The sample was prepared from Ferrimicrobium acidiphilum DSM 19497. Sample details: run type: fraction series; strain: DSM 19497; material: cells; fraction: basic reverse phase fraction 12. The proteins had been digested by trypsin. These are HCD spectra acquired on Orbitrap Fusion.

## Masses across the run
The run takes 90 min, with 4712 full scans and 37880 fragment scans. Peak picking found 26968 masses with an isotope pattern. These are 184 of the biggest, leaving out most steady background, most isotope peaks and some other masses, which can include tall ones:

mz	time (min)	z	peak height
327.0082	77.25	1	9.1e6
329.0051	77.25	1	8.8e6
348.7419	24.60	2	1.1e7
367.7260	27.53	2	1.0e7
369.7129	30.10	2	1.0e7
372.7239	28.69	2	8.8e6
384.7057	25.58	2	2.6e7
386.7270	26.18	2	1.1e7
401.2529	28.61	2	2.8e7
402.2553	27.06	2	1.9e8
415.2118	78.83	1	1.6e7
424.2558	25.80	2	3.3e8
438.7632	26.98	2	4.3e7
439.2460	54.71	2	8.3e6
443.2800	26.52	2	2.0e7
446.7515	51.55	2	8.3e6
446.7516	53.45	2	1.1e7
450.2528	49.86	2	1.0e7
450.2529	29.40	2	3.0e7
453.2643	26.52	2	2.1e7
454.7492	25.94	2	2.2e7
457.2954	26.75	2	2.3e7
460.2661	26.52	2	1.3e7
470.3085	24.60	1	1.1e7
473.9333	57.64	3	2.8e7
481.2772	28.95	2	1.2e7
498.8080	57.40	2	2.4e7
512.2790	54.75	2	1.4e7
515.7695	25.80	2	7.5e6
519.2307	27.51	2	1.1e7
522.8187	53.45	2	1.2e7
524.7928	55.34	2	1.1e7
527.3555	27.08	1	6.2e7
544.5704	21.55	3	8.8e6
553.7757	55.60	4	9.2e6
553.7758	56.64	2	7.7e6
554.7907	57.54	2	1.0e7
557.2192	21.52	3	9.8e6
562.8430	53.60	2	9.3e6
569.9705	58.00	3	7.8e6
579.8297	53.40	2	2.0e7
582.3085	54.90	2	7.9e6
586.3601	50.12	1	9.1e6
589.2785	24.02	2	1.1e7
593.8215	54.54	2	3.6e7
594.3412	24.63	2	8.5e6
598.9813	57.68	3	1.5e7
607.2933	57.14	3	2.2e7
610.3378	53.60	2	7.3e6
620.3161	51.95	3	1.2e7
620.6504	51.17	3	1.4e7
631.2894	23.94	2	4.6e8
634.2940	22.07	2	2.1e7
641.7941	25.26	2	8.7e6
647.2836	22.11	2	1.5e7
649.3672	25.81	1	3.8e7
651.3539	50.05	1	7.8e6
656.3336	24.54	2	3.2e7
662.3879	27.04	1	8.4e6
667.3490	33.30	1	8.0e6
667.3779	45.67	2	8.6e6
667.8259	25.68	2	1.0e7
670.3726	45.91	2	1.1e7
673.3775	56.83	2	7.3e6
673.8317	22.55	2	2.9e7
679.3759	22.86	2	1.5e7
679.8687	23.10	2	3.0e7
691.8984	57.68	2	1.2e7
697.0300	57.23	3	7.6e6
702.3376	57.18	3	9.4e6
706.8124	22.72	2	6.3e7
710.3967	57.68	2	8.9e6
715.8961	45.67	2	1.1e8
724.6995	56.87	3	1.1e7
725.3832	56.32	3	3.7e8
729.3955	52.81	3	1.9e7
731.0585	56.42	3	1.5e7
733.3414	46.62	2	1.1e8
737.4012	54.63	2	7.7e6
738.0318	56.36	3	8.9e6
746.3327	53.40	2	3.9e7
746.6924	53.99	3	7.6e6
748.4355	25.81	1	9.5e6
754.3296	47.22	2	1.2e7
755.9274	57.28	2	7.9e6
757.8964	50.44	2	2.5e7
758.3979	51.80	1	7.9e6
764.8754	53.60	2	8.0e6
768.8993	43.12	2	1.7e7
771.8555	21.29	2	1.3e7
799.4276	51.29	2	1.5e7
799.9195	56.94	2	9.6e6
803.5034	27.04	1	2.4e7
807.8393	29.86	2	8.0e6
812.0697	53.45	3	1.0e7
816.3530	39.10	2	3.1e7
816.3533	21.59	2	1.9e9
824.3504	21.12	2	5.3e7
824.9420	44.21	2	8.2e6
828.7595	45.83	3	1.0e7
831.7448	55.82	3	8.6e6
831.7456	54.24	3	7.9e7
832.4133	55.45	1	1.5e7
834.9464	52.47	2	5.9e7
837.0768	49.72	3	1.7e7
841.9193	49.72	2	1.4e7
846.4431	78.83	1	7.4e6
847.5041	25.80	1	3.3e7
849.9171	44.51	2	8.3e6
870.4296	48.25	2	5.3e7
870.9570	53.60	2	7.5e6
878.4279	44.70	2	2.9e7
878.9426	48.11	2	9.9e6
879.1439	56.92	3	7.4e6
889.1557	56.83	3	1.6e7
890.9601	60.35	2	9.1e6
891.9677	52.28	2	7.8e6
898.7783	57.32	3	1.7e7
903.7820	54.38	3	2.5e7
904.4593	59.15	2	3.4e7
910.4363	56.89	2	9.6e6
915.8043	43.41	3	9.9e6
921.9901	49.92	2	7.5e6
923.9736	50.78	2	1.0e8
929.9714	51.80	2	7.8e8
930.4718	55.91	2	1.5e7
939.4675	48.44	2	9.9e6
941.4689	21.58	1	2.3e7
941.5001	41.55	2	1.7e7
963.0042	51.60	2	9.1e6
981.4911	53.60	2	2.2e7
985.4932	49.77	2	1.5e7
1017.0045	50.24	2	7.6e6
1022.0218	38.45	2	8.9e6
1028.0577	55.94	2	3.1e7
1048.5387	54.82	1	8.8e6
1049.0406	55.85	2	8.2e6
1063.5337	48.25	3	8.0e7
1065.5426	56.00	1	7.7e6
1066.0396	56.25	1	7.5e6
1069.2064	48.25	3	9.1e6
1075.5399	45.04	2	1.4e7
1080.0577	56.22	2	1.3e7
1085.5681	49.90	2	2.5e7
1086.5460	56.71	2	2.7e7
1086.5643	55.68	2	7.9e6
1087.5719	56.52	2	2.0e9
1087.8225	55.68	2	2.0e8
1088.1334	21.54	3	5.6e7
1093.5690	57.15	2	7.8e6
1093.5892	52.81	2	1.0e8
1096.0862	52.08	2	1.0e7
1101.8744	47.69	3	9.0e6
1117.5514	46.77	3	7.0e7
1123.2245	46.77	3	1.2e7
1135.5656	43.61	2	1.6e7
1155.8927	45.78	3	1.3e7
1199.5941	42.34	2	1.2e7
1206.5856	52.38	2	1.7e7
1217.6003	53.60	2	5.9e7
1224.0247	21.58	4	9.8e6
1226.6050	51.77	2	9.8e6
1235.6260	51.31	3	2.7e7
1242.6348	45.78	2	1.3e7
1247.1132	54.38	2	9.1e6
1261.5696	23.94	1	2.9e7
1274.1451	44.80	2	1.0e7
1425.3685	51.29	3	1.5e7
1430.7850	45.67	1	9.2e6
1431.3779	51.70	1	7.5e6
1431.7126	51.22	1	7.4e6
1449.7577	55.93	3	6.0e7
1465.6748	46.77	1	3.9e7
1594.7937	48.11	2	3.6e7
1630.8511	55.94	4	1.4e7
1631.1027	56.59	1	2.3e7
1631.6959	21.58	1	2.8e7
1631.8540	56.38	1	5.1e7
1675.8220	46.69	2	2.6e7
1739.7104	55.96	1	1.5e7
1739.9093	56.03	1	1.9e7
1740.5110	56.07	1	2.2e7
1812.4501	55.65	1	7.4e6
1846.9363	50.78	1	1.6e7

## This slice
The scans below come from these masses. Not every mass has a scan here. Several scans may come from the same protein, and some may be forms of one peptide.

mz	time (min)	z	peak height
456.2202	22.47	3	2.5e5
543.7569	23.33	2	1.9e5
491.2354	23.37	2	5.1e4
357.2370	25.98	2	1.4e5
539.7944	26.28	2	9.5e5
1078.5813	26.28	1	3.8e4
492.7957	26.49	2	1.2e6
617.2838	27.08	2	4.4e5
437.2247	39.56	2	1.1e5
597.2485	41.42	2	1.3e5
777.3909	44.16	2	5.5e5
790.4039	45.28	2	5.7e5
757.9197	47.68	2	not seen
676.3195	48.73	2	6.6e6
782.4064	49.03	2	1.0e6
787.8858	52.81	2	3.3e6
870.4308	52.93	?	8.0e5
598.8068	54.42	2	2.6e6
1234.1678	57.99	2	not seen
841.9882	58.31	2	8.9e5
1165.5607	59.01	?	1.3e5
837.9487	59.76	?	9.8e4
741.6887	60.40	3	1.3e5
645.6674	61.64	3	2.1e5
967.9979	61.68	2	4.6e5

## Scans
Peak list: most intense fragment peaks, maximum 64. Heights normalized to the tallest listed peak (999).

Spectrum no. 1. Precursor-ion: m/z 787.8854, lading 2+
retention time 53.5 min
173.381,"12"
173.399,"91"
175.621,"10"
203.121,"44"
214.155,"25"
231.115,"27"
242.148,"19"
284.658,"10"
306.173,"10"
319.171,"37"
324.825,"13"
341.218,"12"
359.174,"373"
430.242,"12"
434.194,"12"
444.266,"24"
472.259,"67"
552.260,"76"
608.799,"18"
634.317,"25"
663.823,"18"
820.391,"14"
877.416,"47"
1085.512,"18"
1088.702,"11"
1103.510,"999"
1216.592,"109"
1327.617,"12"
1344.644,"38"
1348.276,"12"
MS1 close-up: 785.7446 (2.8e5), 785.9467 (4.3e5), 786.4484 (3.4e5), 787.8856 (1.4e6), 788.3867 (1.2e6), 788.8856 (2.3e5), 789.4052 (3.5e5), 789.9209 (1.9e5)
Ion assignments: 319.171 = y3, 434.194 = y4, 634.317 = y6, 820.391 = y7, 877.416 = y8, 1103.510 = y10, 552.260 = y10 2+, 1216.592 = y11, 608.799 = y11 2+, 1344.644 = y12, 231.115 = b2, 359.174 = b3, 472.259 = b4, 1085.512 = y10-H2O, 1327.617 = y12-NH3, 663.823 = y12-H2O 2+, 203.121 = a2, 444.266 = a4, 214.155 = internal QI-CO, 242.148 = internal QI, 341.218 = internal VQI
What it could be: {"MVQIPEGWSLDGSR": "almost certain"}
Protein: Putative pterin-4-alpha-carbinolamine dehydratase (FEAC_08340, A0A0D8FVU6)

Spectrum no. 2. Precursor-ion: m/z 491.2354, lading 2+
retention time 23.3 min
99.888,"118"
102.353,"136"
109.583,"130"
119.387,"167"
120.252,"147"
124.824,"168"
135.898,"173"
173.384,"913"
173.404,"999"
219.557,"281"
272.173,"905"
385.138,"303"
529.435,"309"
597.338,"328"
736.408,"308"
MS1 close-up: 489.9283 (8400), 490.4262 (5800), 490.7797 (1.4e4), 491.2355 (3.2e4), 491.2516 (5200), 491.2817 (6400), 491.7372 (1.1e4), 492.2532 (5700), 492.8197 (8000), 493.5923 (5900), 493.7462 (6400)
Ion assignments: 272.173 = y2, 597.338 = y5, 385.138 = b4
What it could be: {"GPDDPLDPR": "highly likely"}
Protein: D-amino acid dehydrogenase small subunit (dadA, A0A0D8FRL8)

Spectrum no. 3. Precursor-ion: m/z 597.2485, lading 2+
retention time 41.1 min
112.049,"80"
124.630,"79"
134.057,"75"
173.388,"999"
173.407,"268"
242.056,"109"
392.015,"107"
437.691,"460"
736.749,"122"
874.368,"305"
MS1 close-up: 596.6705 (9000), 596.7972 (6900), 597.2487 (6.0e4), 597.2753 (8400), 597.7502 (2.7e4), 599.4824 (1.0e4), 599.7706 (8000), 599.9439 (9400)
Ion assignments: 874.368 = y7, 437.691 = y7 2+
What it could be: {"GFDPEDM[Oxidation]NPR": "about even"}
Protein: Beta-ketoadipyl-CoA thiolase (pcaF2, A0A0D8FSY7), if the peptide is right

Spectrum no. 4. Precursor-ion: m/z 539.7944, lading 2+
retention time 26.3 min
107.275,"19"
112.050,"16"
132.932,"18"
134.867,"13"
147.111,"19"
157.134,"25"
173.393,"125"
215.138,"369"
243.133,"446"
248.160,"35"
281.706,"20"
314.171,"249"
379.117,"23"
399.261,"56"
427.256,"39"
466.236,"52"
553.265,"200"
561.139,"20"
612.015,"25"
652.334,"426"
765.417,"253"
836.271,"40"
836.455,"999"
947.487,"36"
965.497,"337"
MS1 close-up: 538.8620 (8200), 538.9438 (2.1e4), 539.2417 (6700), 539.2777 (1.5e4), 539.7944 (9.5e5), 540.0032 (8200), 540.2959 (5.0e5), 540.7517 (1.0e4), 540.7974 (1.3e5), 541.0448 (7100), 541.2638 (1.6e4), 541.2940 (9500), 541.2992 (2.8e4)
Ion assignments: 147.111 = y1, 248.160 = y2, 466.236 = y4, 553.265 = y5, 652.334 = y6, 765.417 = y7, 836.455 = y8, 965.497 = y9, 243.133 = b2, 314.171 = b3, 427.256 = b4, 947.487 = y9-H2O, 215.138 = a2, 399.261 = a4
What it could be: {"IEAIVSSMTK": "almost certain"}
Protein: Signal recognition particle protein (ffh, A0A0D8FVN2)

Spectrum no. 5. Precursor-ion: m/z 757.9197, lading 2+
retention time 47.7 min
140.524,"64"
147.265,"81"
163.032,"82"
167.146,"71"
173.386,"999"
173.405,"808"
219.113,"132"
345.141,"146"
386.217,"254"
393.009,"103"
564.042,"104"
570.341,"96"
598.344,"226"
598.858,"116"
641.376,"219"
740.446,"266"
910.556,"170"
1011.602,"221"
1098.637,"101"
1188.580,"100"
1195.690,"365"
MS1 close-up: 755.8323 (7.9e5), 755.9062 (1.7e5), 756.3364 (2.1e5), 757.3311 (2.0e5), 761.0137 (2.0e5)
Ion assignments: 386.217 = y3, 570.341 = y5, 641.376 = y6, 740.446 = y7, 910.556 = y9, 1011.602 = y10, 1098.637 = y11, 1195.690 = y12, 598.344 = y12 2+, 219.113 = b2
What it could be: {"FATPSTGIVAAIPNR": "almost certain"}
Protein: Ycf48-like protein (hcf1364, A0A0D8FQT2)

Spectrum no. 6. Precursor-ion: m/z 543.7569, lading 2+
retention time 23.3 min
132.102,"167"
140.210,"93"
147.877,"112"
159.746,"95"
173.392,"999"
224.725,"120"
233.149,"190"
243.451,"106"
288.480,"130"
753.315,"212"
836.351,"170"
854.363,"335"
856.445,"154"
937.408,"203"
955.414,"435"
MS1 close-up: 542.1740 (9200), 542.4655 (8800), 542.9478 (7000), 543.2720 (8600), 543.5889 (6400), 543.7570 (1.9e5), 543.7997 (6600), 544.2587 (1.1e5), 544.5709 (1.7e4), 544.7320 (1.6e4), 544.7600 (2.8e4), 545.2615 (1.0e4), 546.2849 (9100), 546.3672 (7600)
Ion assignments: 132.102 = y1, 233.149 = y2, 856.445 = y8, 753.315 = b7, 854.363 = b8, 955.414 = b9, 836.351 = b8-H2O, 937.408 = b9-H2O
What it could be: {"DDGPRPDTTL": "highly likely"}
Protein: Beta-ketoadipyl-CoA thiolase (pcaF2, A0A0D8FSY7)

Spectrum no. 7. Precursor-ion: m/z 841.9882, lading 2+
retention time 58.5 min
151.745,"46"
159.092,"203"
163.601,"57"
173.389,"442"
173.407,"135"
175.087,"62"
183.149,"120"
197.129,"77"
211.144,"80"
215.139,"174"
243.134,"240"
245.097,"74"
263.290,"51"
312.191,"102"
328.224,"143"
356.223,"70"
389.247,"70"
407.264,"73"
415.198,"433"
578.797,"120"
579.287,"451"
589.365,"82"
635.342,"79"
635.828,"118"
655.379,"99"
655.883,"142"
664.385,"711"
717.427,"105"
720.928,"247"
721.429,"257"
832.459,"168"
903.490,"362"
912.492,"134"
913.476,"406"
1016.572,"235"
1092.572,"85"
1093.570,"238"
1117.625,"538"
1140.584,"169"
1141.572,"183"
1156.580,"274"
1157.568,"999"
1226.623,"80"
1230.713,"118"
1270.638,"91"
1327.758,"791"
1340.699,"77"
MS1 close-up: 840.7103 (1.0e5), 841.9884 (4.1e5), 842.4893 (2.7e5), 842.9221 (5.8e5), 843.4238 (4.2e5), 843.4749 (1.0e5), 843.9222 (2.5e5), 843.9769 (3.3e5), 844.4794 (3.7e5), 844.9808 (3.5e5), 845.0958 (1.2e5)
Ion assignments: 389.247 = y3, 589.365 = y5, 717.427 = y6, 832.459 = y7, 903.490 = y8, 1016.572 = y9, 1117.625 = y10, 1230.713 = y11, 1327.758 = y12, 664.385 = y12 2+, 720.928 = y13 2+, 243.134 = b2, 356.223 = b3, 655.379 = y12-H2O 2+, 215.139 = a2, 328.224 = a3, 183.149 = internal LP-CO, 211.144 = internal LP, 312.191 = internal PIT, 655.883 = y12-H2O 2+ iso1, 721.429 = y13 2+ iso1
What it could be: {"EILPITLADQTVLTR": "almost certain"}
Protein: Beta-ketoadipyl-CoA thiolase (pcaF2, A0A0D8FSY7)

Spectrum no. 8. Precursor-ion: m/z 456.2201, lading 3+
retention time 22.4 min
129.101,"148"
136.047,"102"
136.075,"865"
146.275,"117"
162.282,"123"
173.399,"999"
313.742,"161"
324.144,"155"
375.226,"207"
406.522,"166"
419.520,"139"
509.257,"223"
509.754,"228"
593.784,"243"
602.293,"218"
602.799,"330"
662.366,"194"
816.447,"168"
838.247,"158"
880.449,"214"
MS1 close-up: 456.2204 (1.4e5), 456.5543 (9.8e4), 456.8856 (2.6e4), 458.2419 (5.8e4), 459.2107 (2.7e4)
Ion assignments: 375.226 = y3, 880.449 = y8, 509.257 = y9 2+, 602.293 = y10 2+, 129.101 = y1-H2O, 816.447 = y8-CH4SO, 593.784 = y10-NH3 2+, 324.144 = internal WH, 136.075 = Y immonium
What it could be: {"YWHAM[Oxidation]SSIVEK": "almost certain"}
Protein: Type I phosphodiesterase / nucleotide pyrophosphatase (FEAC_21070, A0A0D8FS77)

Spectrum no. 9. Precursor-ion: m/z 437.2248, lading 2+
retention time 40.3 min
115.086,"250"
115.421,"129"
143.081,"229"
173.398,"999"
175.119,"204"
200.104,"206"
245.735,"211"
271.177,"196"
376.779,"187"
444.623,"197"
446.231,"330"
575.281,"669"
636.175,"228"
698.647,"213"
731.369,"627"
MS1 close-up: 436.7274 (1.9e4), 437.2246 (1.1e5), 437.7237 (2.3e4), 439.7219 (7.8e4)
Ion assignments: 175.119 = y1, 446.231 = y4, 575.281 = y5, 731.369 = y7, 143.081 = b2, 200.104 = b3, 115.086 = a2
What it could be: {"AAGVEVGDR": "highly likely"}
Protein: Acetyl-coenzyme A synthetase (acsA3, A0A0D8FSF9)

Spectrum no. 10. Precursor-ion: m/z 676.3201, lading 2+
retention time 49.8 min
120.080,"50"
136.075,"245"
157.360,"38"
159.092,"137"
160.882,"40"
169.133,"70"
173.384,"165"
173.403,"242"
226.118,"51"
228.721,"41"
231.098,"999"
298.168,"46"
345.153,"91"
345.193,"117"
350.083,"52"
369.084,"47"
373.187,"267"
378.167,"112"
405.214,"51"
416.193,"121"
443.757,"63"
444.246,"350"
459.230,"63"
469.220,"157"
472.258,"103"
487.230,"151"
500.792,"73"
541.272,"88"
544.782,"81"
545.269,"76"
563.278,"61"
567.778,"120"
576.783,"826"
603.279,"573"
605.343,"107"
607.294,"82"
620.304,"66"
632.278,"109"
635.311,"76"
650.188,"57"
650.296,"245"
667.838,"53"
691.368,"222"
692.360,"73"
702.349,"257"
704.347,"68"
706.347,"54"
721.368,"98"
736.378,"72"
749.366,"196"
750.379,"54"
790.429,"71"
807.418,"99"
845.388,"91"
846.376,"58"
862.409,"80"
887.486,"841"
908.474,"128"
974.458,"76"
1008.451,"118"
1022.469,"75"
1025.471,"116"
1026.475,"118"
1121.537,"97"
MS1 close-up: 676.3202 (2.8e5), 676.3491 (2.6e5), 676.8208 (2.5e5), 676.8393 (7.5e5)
Ion assignments: none made
What it could be: no confident match

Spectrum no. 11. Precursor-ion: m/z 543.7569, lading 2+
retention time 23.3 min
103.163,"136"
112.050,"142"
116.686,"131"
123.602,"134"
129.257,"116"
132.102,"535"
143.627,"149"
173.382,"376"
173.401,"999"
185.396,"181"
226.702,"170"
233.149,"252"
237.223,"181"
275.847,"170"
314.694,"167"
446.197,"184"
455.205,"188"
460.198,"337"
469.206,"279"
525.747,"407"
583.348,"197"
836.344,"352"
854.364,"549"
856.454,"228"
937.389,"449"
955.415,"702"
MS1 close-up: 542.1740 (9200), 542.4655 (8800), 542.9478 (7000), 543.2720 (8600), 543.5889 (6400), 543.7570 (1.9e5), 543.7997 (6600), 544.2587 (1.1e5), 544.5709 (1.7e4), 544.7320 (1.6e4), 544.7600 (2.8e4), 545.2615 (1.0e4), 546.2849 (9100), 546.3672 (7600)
The same precursor as scan 6 and at about the same time. Shared peaks include that scan's b8, b9, y1, y2 and y8.
Ion assignments: 132.102 = y1, 233.149 = y2, 856.454 = y8, 854.364 = b8, 955.415 = b9, 836.344 = b8-H2O, 937.389 = b9-H2O, 469.206 = b9-H2O 2+
What it could be: {"DDGPRPDTTL": "more likely than not"}
Protein: Beta-ketoadipyl-CoA thiolase (pcaF2, A0A0D8FSY7), if the peptide is right

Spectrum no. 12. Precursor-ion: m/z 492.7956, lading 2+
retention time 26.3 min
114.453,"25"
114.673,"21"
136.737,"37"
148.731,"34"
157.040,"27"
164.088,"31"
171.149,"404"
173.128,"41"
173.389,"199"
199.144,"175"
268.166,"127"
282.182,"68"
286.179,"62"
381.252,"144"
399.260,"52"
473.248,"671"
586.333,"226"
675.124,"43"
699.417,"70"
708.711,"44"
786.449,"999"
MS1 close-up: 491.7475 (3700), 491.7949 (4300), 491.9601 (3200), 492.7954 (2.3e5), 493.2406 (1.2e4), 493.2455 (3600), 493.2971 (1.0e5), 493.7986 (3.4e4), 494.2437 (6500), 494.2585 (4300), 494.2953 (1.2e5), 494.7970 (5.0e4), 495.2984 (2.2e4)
Ion assignments: 473.248 = y5, 586.333 = y6, 699.417 = y7, 786.449 = y8, 199.144 = b2, 286.179 = b3, 399.260 = b4, 268.166 = b3-H2O, 381.252 = b4-H2O, 171.149 = a2
What it could be: {"VVSIIPSGGR": "highly likely"}
Protein: Protein translocase subunit SecY (secY, A0A0D8FYR4)

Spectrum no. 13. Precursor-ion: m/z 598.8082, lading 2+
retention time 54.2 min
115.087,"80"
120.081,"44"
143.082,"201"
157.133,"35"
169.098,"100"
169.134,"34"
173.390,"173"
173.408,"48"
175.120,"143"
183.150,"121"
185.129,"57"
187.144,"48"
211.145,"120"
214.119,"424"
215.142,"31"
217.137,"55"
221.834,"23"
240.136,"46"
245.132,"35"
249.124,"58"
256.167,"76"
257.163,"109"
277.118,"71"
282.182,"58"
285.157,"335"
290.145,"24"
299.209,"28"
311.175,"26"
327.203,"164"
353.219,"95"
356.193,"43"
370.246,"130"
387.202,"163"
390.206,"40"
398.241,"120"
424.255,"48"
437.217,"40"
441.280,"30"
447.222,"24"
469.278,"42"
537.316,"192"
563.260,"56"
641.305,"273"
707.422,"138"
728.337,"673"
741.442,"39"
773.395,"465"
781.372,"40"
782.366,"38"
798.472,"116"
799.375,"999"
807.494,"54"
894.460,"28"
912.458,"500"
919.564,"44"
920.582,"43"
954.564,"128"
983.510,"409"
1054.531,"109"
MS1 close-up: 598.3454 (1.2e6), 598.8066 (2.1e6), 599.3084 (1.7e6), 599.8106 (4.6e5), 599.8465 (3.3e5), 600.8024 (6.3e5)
Ion assignments: 175.120 = y1, 290.145 = y2, 437.217 = y3, 641.305 = y5, 728.337 = y6, 799.375 = y7, 912.458 = y8, 1054.531 = y10, 143.082 = b2, 214.119 = b3, 285.157 = b4, 398.241 = b5, 469.278 = b6, 781.372 = y7-H2O, 115.087 = a2, 257.163 = a4, 370.246 = a5, 441.280 = a6, 157.133 = internal AL-CO, 185.129 = internal AL, 256.167 = internal AAL, 327.203 = internal AAAL, 120.081 = F immonium
What it could be: {"AAAALASGFFDR": "almost certain"}
Protein: Beta-ketoadipyl-CoA thiolase (pcaF2, A0A0D8FSY7)

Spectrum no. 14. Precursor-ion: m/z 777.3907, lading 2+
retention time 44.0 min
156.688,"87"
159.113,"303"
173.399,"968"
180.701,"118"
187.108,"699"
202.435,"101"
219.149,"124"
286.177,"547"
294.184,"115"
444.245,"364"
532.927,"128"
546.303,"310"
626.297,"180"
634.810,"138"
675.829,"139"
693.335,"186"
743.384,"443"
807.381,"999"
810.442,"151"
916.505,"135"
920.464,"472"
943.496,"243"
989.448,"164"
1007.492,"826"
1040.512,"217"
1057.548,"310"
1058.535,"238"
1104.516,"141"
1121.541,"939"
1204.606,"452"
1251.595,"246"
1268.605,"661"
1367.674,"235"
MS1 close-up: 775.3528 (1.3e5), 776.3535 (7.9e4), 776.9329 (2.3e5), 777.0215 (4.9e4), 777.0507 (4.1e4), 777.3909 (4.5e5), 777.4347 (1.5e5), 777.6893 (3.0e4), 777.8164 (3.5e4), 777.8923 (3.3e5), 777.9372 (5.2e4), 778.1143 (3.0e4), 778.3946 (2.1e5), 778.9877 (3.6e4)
Ion assignments: 546.303 = y5, 693.335 = y6, 807.381 = y7, 920.464 = y8, 1007.492 = y9, 1121.541 = y10, 1268.605 = y11, 634.810 = y11 2+, 1367.674 = y12, 187.108 = b2, 286.177 = b3, 743.384 = y7-CH4SO, 943.496 = y9-CH4SO, 1104.516 = y10-NH3, 1204.606 = y11-CH4SO, 1251.595 = y11-NH3, 626.297 = y11-NH3 2+, 675.829 = y12-NH3 2+, 159.113 = a2
What it could be: {"SVVFNSINM[Oxidation]TQAAR": "almost certain"}
Protein: Transport permease protein (ybhR, A0A0D8FQ00)

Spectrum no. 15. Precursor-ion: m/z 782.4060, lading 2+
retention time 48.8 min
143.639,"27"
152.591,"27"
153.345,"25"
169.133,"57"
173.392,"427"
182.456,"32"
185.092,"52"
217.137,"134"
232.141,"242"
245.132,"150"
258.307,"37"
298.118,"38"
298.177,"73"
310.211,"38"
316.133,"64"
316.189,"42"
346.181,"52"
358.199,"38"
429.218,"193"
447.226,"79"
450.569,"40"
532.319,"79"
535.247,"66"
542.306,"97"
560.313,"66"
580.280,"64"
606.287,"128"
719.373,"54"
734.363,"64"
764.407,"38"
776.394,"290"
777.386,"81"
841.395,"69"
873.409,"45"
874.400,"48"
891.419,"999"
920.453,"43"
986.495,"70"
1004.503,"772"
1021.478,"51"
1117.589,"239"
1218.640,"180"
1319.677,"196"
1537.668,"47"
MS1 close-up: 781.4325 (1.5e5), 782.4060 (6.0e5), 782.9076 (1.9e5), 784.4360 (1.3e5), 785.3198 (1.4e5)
Ion assignments: 232.141 = y2, 535.247 = y5, 606.287 = y6, 719.373 = y7, 776.394 = y8, 891.419 = y9, 1004.503 = y10, 1117.589 = y11, 1218.640 = y12, 1319.677 = y13, 245.132 = b2, 346.181 = b3, 447.226 = b4, 560.313 = b5, 873.409 = y9-H2O, 874.400 = y9-NH3, 986.495 = y10-H2O, 429.218 = b4-H2O, 542.306 = b5-H2O, 217.137 = a2, 532.319 = a5, 298.177 = internal TTL-H2O, 316.189 = internal TTL
What it could be: {"IMTTLLN[Deamidated]GLATSN[Deamidated]GR": "almost certain"}
Protein: Beta-ketoadipyl-CoA thiolase (pcaF2, A0A0D8FSY7)

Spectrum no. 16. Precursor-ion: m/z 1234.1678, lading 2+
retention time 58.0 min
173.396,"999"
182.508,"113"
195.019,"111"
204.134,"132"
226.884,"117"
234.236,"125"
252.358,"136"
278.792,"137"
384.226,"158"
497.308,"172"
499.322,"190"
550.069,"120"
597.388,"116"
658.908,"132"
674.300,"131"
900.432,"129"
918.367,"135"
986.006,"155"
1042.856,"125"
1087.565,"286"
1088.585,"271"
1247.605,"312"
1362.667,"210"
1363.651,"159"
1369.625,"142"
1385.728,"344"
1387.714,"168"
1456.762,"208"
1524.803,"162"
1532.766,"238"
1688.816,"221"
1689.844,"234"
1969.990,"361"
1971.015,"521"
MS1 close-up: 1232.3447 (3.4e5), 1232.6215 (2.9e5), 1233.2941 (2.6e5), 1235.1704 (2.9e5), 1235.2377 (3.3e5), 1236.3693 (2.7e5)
Ion assignments: 204.134 = y2, 499.322 = y5, 1362.667 = y13, 1532.766 = y15, 1688.816 = y17, 1969.990 = y20, 497.308 = b6
What it could be: {"AGLIAAPALGVAVASFDEQGEPVVGK selected as M+1": "about even"}
Protein: Acetyl-coenzyme A synthetase (acsA3, A0A0D8FSF9), if the peptide is right

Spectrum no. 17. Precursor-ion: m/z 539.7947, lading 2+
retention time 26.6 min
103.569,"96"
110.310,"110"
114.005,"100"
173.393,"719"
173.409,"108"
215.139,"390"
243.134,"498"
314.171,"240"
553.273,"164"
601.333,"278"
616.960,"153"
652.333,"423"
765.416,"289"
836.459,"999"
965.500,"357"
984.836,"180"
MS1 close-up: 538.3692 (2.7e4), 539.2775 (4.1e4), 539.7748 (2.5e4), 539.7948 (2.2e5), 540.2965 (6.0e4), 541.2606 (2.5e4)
Same precursor as scan 4 and at about the same time. Shared peaks include scan 4's b2, b3, y6, y7, y8 and y9.
Ion assignments: 652.333 = y6, 765.416 = y7, 836.459 = y8, 965.500 = y9, 243.134 = b2, 314.171 = b3, 215.139 = a2
What it could be: {"IEAIVSSMTK": "almost certain"}
Protein: Signal recognition particle protein (ffh, A0A0D8FVN2)

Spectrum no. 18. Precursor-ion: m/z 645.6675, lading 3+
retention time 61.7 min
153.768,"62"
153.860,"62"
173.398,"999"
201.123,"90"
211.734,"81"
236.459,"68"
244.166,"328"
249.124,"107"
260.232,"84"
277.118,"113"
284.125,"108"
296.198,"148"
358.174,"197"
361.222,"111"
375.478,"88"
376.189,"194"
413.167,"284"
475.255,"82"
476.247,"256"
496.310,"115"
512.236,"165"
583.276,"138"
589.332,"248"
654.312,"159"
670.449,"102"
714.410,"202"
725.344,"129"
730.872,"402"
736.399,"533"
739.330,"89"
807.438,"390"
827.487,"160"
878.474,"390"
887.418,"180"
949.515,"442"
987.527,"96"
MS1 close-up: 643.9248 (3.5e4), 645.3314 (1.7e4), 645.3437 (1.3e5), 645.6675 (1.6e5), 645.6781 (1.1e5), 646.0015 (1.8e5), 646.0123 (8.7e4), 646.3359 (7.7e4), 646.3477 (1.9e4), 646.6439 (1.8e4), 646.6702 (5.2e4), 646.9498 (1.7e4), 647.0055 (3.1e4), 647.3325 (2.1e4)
Ion assignments: 361.222 = y3, 476.247 = y4, 589.332 = y5, 736.399 = y6, 807.438 = y7, 878.474 = y8, 949.515 = y9, 730.872 = y14 2+, 277.118 = b2, 376.189 = b3, 475.255 = b4, 887.418 = b8, 358.174 = b3-H2O, 249.124 = a2, 284.125 = internal PGE, 296.198 = internal VVP, 413.167 = internal PGEE, 512.236 = internal PGEEV, 583.276 = internal PGEEVA
What it could be: {"EFVVPGEEVAAAFLDVSR": "almost certain"}
Protein: Corrinoid adenosyltransferase (yvqK, A0A0D8FY76)

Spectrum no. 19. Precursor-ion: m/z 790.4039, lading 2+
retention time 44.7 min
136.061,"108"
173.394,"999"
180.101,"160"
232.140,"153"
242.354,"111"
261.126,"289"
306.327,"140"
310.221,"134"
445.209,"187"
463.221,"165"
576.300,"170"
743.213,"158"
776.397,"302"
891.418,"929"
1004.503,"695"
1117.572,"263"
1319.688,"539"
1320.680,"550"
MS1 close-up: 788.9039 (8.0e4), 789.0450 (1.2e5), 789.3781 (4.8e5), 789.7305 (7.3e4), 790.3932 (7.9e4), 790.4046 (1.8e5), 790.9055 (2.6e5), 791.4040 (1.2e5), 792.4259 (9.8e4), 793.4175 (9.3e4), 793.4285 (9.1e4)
Against scan 15, this peptide measures about 16.00 Da heavier. Shared peaks include that scan's y2, y8, y9, y10, y11 and y13. Moved by the same mass: scan 15's b2 to 261.126, b4 to 463.221, b5 to 576.300.
Ion assignments: 232.140 = y2, 776.397 = y8, 891.418 = y9, 1004.503 = y10, 1117.572 = y11, 1319.688 = y13, 261.126 = b2, 463.221 = b4, 576.300 = b5, 445.209 = b4-H2O
What it could be: {"IM[Oxidation]TTLLN[Deamidated]GLATSN[Deamidated]GR": "highly likely"}
Protein: Beta-ketoadipyl-CoA thiolase (pcaF2, A0A0D8FSY7)

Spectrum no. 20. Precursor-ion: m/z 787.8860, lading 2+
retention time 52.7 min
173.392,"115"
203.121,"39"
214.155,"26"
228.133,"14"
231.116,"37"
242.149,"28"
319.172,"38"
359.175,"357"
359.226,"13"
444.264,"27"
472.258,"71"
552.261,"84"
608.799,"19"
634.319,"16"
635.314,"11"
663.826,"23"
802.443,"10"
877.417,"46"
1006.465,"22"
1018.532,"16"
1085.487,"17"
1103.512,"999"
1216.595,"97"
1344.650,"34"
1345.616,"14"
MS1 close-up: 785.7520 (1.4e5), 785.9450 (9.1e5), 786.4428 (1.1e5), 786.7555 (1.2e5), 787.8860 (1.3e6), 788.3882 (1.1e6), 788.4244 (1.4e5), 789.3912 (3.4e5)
The same precursor as scan 1. Recurring here: scan 1's y3, y6, y8, y10, y10 2+, y11, y11 2+ and y12.
Ion assignments: 319.172 = y3, 634.319 = y6, 877.417 = y8, 1006.465 = y9, 1103.512 = y10, 552.261 = y10 2+, 1216.595 = y11, 608.799 = y11 2+, 1344.650 = y12, 231.116 = b2, 359.175 = b3, 472.258 = b4, 663.826 = y12-H2O 2+, 203.121 = a2, 444.264 = a4, 214.155 = internal QI-CO, 228.133 = internal VQ, 242.149 = internal QI
What it could be: {"MVQIPEGWSLDGSR": "almost certain"}
Protein: Putative pterin-4-alpha-carbinolamine dehydratase (FEAC_08340, A0A0D8FVU6)

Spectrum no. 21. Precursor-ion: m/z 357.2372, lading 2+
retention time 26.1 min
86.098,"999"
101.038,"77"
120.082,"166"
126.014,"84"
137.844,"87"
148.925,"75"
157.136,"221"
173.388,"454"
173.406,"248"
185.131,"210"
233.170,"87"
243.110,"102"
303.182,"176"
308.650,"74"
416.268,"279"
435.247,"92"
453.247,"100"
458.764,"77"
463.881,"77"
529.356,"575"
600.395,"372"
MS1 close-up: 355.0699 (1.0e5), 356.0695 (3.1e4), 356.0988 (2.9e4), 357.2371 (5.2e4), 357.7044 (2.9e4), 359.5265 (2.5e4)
Ion assignments: 303.182 = y3, 416.268 = y4, 529.356 = y5, 600.395 = y6, 185.131 = b2, 157.136 = a2, 86.098 = L/I immonium
What it could be: {"IALLGAR": "almost certain"}
Protein: Uncharacterized protein (FEAC_24570, A0A0D8FRS8)

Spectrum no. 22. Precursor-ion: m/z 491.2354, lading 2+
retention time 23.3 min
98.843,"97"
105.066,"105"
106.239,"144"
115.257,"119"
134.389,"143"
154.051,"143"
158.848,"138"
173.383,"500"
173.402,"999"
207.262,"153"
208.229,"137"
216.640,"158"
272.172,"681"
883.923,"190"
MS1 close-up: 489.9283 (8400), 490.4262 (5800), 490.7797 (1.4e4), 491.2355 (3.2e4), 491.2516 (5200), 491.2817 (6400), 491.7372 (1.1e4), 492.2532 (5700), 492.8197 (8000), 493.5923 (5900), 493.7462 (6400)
Ion assignments: 272.172 = y2
What it could be: {"GPDDPLDPR": "about even"}
Protein: D-amino acid dehydrogenase small subunit (dadA, A0A0D8FRL8), if the peptide is right

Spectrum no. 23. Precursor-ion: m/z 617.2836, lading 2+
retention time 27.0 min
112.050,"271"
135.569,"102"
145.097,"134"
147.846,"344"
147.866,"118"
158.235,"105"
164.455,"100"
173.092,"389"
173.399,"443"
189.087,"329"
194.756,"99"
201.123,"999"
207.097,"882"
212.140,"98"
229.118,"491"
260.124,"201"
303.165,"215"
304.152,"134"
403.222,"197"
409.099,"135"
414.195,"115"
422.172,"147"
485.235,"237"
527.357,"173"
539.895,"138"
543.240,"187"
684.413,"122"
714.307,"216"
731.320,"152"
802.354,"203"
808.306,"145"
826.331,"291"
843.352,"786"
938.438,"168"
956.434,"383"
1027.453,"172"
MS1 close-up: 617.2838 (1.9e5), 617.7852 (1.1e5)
Ion assignments: 207.097 = y2, 229.118 = b2, 414.195 = b4, 485.235 = b5, 714.307 = b7, 843.352 = b8, 956.434 = b9, 1027.453 = b10, 189.087 = y2-H2O, 260.124 = y3-H2O, 731.320 = y7-H2O, 802.354 = y8-H2O, 826.331 = b8-NH3, 201.123 = a2, 145.097 = internal AT-CO, 173.092 = internal AT
What it could be: {"DLGQANDEIATS": "almost certain"}
Protein: Inorganic pyrophosphatase (ppa, A0A0D8FST2)

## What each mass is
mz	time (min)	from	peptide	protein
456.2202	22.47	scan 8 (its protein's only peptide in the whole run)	YWHAM[Oxidation]SSIVEK	Type I phosphodiesterase / nucleotide pyrophosphatase (A0A0D8FS77) (rests on one peptide)
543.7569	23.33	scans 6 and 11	DDGPRPDTTL	pcaF2
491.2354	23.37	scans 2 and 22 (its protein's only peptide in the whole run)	GPDDPLDPR	dadA (rests on one peptide)
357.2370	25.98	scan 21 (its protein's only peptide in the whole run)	IALLGAR	Uncharacterized protein (A0A0D8FRS8) (rests on one peptide)
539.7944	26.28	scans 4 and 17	IEAIVSSMTK	ffh
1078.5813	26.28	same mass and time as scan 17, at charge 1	IEAIVSSMTK	ffh
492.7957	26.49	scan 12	VVSIIPSGGR	secY
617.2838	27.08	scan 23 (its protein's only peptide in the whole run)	DLGQANDEIATS	ppa (rests on one peptide)
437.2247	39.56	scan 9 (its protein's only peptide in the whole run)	AAGVEVGDR	acsA3 (rests on one peptide)
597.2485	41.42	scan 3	GFDPEDM[Oxidation]NPR (uncertain)	pcaF2, if the peptide is right
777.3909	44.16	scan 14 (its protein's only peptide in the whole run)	SVVFNSINM[Oxidation]TQAAR	ybhR (rests on one peptide)
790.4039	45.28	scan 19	IM[Oxidation]TTLLN[Deamidated]GLATSN[Deamidated]GR	pcaF2
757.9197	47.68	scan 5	FATPSTGIVAAIPNR	Ycf48-like protein (A0A0D8FQT2)
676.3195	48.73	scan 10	no label	-
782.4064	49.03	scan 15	IMTTLLN[Deamidated]GLATSN[Deamidated]GR	pcaF2
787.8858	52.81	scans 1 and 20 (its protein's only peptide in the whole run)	MVQIPEGWSLDGSR	Putative pterin-4-alpha-carbinolamine dehydratase (A0A0D8FVU6) (rests on one peptide)
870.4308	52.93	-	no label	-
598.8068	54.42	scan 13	AAAALASGFFDR	pcaF2
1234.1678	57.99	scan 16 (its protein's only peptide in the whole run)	AGLIAAPALGVAVASFDEQGEPVVGK selected as M+1 (uncertain)	acsA3, if the peptide is right (rests on one peptide)
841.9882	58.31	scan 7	EILPITLADQTVLTR	pcaF2
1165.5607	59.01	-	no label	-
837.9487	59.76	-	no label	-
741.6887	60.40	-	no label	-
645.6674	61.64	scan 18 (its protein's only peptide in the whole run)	EFVVPGEEVAAAFLDVSR	yvqK (rests on one peptide)
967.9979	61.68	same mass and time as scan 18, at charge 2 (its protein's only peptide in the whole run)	EFVVPGEEVAAAFLDVSR	yvqK (rests on one peptide)

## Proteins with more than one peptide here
- Scans 6, 7, 13, 15 and 19: 4 peptides of Beta-ketoadipyl-CoA thiolase (pcaF2, A0A0D8FSY7). These scans cover residues 183-219 and 352-366 of its 387 residues. Scans 3 and 11 may belong here too.